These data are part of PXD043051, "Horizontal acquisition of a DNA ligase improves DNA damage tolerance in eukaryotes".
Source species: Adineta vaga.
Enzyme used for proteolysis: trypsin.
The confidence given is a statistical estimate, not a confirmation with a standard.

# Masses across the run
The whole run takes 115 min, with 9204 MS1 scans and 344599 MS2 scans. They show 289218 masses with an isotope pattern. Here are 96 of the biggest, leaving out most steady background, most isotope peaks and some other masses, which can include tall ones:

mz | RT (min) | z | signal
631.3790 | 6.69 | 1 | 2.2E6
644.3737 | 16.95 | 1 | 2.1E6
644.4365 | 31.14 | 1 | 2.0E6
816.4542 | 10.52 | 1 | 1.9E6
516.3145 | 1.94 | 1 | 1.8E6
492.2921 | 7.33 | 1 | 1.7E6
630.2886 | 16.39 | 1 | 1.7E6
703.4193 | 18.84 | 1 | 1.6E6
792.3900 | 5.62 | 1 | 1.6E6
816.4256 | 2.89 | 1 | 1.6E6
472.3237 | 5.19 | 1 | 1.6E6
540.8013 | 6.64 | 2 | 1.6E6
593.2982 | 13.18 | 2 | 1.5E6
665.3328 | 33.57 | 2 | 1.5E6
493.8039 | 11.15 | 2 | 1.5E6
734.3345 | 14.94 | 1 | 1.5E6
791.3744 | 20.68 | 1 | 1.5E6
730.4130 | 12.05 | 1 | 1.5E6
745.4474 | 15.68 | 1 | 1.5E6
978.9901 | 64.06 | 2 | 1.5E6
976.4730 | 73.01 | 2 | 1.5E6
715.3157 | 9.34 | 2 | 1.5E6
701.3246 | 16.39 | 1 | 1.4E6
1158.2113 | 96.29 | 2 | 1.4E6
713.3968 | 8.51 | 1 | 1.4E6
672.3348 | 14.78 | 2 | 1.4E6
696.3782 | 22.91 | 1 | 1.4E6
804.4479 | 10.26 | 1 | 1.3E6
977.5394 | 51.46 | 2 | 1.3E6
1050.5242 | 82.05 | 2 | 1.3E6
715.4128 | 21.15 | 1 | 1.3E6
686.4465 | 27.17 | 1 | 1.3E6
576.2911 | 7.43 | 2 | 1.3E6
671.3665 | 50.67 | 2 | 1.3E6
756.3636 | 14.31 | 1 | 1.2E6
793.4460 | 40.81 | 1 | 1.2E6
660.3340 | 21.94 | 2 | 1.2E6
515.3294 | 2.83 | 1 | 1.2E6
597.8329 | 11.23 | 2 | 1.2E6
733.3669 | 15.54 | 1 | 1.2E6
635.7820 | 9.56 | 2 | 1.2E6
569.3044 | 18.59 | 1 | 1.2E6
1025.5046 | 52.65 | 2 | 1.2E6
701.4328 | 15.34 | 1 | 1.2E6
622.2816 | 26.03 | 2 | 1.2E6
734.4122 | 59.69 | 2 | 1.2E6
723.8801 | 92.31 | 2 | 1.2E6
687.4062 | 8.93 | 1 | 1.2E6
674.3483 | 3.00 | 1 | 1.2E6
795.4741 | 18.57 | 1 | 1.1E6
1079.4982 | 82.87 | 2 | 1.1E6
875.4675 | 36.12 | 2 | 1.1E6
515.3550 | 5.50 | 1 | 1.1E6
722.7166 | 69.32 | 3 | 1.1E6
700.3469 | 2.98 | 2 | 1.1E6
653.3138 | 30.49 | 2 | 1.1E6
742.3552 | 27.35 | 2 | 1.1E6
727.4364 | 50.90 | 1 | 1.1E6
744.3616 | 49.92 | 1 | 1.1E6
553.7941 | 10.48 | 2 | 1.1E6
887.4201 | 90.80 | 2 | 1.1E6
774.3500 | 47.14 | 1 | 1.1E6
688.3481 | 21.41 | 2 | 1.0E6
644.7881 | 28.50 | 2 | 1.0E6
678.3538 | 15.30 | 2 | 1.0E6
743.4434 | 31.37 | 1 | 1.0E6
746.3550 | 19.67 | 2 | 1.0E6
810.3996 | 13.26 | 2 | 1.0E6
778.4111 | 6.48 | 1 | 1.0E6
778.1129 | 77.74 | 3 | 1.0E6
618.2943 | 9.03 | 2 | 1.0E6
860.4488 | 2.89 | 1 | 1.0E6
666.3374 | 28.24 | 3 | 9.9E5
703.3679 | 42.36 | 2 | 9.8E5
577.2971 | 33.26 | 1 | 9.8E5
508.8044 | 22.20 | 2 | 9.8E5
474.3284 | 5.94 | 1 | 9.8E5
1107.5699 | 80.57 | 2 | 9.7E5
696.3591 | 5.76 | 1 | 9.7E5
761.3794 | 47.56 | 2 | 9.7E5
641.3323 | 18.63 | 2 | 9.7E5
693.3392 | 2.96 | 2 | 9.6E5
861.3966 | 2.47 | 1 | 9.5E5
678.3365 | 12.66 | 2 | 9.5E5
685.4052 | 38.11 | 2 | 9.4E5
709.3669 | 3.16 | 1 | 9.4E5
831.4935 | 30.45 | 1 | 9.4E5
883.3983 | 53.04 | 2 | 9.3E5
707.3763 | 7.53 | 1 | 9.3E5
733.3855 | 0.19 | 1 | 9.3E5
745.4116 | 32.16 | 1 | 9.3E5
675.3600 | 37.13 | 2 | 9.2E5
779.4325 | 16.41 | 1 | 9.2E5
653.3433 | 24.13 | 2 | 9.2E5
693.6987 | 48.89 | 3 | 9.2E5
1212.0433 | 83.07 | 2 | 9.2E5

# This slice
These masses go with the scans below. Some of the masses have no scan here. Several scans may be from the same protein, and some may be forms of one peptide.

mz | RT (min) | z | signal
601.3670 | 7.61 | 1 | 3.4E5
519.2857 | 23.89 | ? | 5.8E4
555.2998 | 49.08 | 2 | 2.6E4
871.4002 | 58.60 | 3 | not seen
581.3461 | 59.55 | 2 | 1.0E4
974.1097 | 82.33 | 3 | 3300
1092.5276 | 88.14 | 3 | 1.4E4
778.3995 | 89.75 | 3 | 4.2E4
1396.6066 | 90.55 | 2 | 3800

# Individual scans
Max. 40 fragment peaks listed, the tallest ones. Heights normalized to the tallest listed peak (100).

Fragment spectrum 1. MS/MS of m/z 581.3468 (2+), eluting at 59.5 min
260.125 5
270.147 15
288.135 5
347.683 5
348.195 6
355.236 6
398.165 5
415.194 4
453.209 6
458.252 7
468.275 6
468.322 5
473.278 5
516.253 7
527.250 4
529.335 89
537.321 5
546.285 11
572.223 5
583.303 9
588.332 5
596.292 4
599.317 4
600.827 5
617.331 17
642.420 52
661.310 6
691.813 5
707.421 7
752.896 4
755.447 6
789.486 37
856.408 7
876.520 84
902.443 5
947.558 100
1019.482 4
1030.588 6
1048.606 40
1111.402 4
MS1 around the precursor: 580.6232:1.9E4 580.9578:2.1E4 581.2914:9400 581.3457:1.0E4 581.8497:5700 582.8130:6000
Fragment matches: int TAS at 260.125; int PTA at 270.147; int SFL at 348.195; y5 at 529.335; y6 at 642.420; y7 at 789.486; y8 at 876.520; y9 at 947.558; y10-H2O at 1030.588; y10 at 1048.606
Sequences that fit:
1) ITASFLPTAIK	near certain, 99%

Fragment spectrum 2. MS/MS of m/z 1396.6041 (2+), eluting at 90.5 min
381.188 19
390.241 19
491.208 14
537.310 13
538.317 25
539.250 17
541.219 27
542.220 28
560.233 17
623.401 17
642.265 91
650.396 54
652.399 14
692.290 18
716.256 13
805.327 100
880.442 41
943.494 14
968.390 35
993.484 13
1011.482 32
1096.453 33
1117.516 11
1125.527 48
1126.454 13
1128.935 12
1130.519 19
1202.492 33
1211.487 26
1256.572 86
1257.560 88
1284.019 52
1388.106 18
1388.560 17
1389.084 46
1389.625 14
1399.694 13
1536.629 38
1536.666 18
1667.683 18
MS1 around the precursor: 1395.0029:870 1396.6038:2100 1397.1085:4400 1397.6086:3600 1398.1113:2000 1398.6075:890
Fragment matches: y3 at 381.188; b3 at 390.241; b4 at 537.310; int YFID at 539.250; y4 at 541.219; y5 at 642.265; b5 at 650.396; y6 at 805.327; b7 at 880.442; y7 at 968.390; b8-H2O at 993.484; b8 at 1011.482; y8 at 1096.453; b9 at 1125.527; y9 at 1211.487; b10 at 1256.572; precursor-NH3^2 at 1388.106; y12 at 1536.629; y13 at 1667.683
Sequences that fit:
1) IIYFIDDMNMPEVDQYYTC[+57.0215]QPH	near certain, 99%

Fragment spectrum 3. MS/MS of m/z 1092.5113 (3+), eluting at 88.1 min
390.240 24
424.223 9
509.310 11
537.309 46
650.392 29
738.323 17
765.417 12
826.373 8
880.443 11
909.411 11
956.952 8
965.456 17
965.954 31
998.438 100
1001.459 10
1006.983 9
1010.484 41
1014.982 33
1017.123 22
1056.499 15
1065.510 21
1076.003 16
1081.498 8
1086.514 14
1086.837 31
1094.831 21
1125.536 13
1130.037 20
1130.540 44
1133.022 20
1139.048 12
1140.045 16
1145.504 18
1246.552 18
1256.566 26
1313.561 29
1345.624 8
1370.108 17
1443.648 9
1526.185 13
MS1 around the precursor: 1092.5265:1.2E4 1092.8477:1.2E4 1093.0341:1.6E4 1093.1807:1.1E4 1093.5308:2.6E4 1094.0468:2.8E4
Compared with scan 2, the neutral mass is about 483.32 Da heavier. The peaks in common include scan 2's b3, b4, b5, b7, b9 and b10.
Fragment matches: b3 at 390.240; int IYF at 424.223; a4 at 509.310; b4 at 537.309; b5 at 650.392; b6 at 765.417; b7 at 880.443; y16^2 at 1010.484; y24^3 at 1017.123; y17^2 at 1076.003; precursor-H2O^3 at 1086.514; precursor-NH3^3 at 1086.837; b9 at 1125.536; y18^2 at 1133.022; b10 at 1256.566; y21^2 at 1313.561; y22^2 at 1370.108; y23^2 at 1443.648
Sequences that fit:
1) IIYFIDDMNMPEVDQYYTC[+57.0215]QPHTLLR	very likely, 90%

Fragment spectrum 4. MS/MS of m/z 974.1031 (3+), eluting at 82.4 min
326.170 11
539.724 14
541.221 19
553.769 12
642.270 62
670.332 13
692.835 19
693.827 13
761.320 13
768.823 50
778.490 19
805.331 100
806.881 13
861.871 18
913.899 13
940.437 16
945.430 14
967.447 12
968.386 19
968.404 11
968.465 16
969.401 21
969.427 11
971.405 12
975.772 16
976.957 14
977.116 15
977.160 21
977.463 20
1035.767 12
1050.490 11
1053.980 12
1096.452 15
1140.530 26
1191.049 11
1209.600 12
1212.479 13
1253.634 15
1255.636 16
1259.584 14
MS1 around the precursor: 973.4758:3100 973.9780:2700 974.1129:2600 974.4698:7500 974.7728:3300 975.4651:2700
Against scan 2, the neutral mass is about 128.09 Da heavier. Shared peaks include scan 2's y4, y5, y6, y7 and y8. Shifted by that mass: that scan's b5 to 778.490 (b6 here), b9 to 1253.634 (b10 here).
Fragment matches: int PEV at 326.170; y8-H2O^2 at 539.724; y4 at 541.221; y5 at 642.270; b11^2 at 692.835; y12^2 at 768.823; b6 at 778.490; y6 at 805.331; y7 at 968.386; b16-NH3^2 at 968.465; b16^2 at 976.957; b16^2 isotope at 977.463; y8 at 1096.452; b10 at 1253.634
Sequences that fit:
1) KIIYFIDDMNMPEVDQYYTC[+57.0215]QPH	very likely, 90%

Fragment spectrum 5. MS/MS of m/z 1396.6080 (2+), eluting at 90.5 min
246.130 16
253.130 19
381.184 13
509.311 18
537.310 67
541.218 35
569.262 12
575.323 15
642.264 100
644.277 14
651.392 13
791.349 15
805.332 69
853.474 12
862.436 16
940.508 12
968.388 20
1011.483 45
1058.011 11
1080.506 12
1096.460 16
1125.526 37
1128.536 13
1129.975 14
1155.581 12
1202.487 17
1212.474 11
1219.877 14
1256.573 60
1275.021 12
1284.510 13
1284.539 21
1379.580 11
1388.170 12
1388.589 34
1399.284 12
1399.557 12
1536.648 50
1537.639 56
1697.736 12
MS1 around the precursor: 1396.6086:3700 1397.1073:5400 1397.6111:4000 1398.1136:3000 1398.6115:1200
Same precursor as scan 2 and at about the same time. Recurring here: that scan's b10, y3, y4, y5, y6, y7, y8 and y12.
Fragment matches: y2 at 253.130; y3 at 381.184; a4 at 509.311; b4 at 537.310; y4 at 541.218; y5 at 642.264; y6 at 805.332; b7-H2O at 862.436; y7 at 968.388; b8 at 1011.483; y8 at 1096.460; b9 at 1125.526; b10 at 1256.573; y20-NH3^2 at 1275.021; y12 at 1536.648; y12 isotope at 1537.639
Sequences that fit:
1) IIYFIDDMNMPEVDQYYTC[+57.0215]QPH	near certain, 99%

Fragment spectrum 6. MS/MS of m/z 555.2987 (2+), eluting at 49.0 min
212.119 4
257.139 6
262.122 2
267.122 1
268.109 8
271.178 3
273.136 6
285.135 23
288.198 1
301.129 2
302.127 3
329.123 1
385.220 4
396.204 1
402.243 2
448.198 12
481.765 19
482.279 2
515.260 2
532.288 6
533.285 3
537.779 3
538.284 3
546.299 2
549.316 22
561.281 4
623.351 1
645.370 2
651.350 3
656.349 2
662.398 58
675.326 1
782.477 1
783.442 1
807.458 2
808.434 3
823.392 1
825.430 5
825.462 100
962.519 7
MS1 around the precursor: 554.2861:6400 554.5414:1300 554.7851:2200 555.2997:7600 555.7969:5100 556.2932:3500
Fragment matches: a2 at 257.139; b2-H2O at 267.122; y2-NH3 at 271.178; int HY-CO at 273.136; b2 at 285.135; int HY at 301.129; y3-NH3 at 385.220; y3 at 402.243; b3 at 448.198; y7^2 at 481.765; y4-NH3 at 532.288; a4 at 533.285; y4 at 549.316; b4 at 561.281; y5-NH3 at 645.370; y5 at 662.398; y6-NH3 at 808.434; y6 at 825.462; y7 at 962.519
Sequences that fit:
1) FHYIFNLR	likely, 65%
2) FHYLFNLR	long shot, 35%

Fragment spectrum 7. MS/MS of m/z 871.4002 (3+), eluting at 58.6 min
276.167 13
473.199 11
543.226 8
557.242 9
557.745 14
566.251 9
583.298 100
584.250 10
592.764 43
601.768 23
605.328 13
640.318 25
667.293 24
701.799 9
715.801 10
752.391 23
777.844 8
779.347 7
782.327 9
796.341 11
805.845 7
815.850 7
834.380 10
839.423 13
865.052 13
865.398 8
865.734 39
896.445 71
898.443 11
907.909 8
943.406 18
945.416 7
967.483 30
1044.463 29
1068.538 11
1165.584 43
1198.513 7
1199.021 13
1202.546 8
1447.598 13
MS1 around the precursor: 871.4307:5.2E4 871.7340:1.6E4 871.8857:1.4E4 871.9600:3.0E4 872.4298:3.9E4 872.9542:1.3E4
Fragment matches: y2 at 276.167; b7^2 at 473.199; b9-H2O^2 at 557.242; b9-NH3^2 at 557.745; b9^2 at 566.251; y11^2 at 583.298; b10-H2O^2 at 592.764; b10^2 at 601.768; y5 at 605.328; y12^2 at 640.318; b11^2 at 667.293; b12-NH3^2 at 715.801; y6 at 752.391; b6 at 782.327; y7 at 839.423; precursor-H2O^3 at 865.398; precursor-NH3^3 at 865.734; y8 at 896.445; y9 at 967.483; b8 at 1044.463; y10 at 1068.538; y11 at 1165.584; b10 at 1202.546; b12 at 1447.598
Sequences that fit:
1) EIHNC[+57.0215]QYVSAMNPTAGSFTIDTR	near certain, 99%

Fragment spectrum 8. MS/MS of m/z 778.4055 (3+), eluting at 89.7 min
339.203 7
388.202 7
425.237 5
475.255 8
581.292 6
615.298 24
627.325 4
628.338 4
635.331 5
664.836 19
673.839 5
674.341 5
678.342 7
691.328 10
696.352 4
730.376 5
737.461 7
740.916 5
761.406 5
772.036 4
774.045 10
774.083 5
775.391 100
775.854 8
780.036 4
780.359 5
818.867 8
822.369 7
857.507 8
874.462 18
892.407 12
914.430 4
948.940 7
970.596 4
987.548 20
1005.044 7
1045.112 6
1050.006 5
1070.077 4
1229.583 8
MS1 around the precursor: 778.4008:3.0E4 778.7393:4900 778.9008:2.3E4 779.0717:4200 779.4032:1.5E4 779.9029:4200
Fragment matches: int PLQ at 339.203; y7^2 at 388.202; b4 at 475.255; y6 at 678.342; b6 at 691.328; y7 at 775.391; b7 at 822.369; y8 at 874.462; y9 at 987.548; b11-H2O at 1229.583
Sequences that fit:
1) FVLDSEMPLQSVLVPTAETTR	very likely, 90%

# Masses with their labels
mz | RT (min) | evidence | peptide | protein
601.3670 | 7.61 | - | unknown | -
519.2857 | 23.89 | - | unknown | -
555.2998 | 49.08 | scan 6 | FHYIFNLR (I or L uncertain) | Dynein beta chain, ciliary (A0A813T3S5)
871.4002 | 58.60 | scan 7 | EIHNC[+57.0215]QYVSAMNPTAGSFTIDTR | Dynein beta chain, ciliary (A0A813T3S5)
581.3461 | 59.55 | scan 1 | ITASFLPTAIK | Dynein beta chain, ciliary (A0A813T3S5)
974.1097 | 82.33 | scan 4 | KIIYFIDDMNMPEVDQYYTC[+57.0215]QPH | Dynein beta chain, ciliary (A0A813T3S5)
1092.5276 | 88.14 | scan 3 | IIYFIDDMNMPEVDQYYTC[+57.0215]QPHTLLR | Dynein beta chain, ciliary (A0A813T3S5)
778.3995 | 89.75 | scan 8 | FVLDSEMPLQSVLVPTAETTR | Dynein beta chain, ciliary (A0A813T3S5)
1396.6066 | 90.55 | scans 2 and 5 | IIYFIDDMNMPEVDQYYTC[+57.0215]QPH | Dynein beta chain, ciliary (A0A813T3S5)

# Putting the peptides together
- Scans 1, 2, 3, 4, 5, 6, 7 and 8: 7 peptides of Dynein beta chain, ciliary (EDS130_LOCUS5098, A0A813T3S5, Adineta ricciae). These scans cover residues 2457-2477, 2556-2582, 2600-2622 and 2678-2696 of its 4558 residues.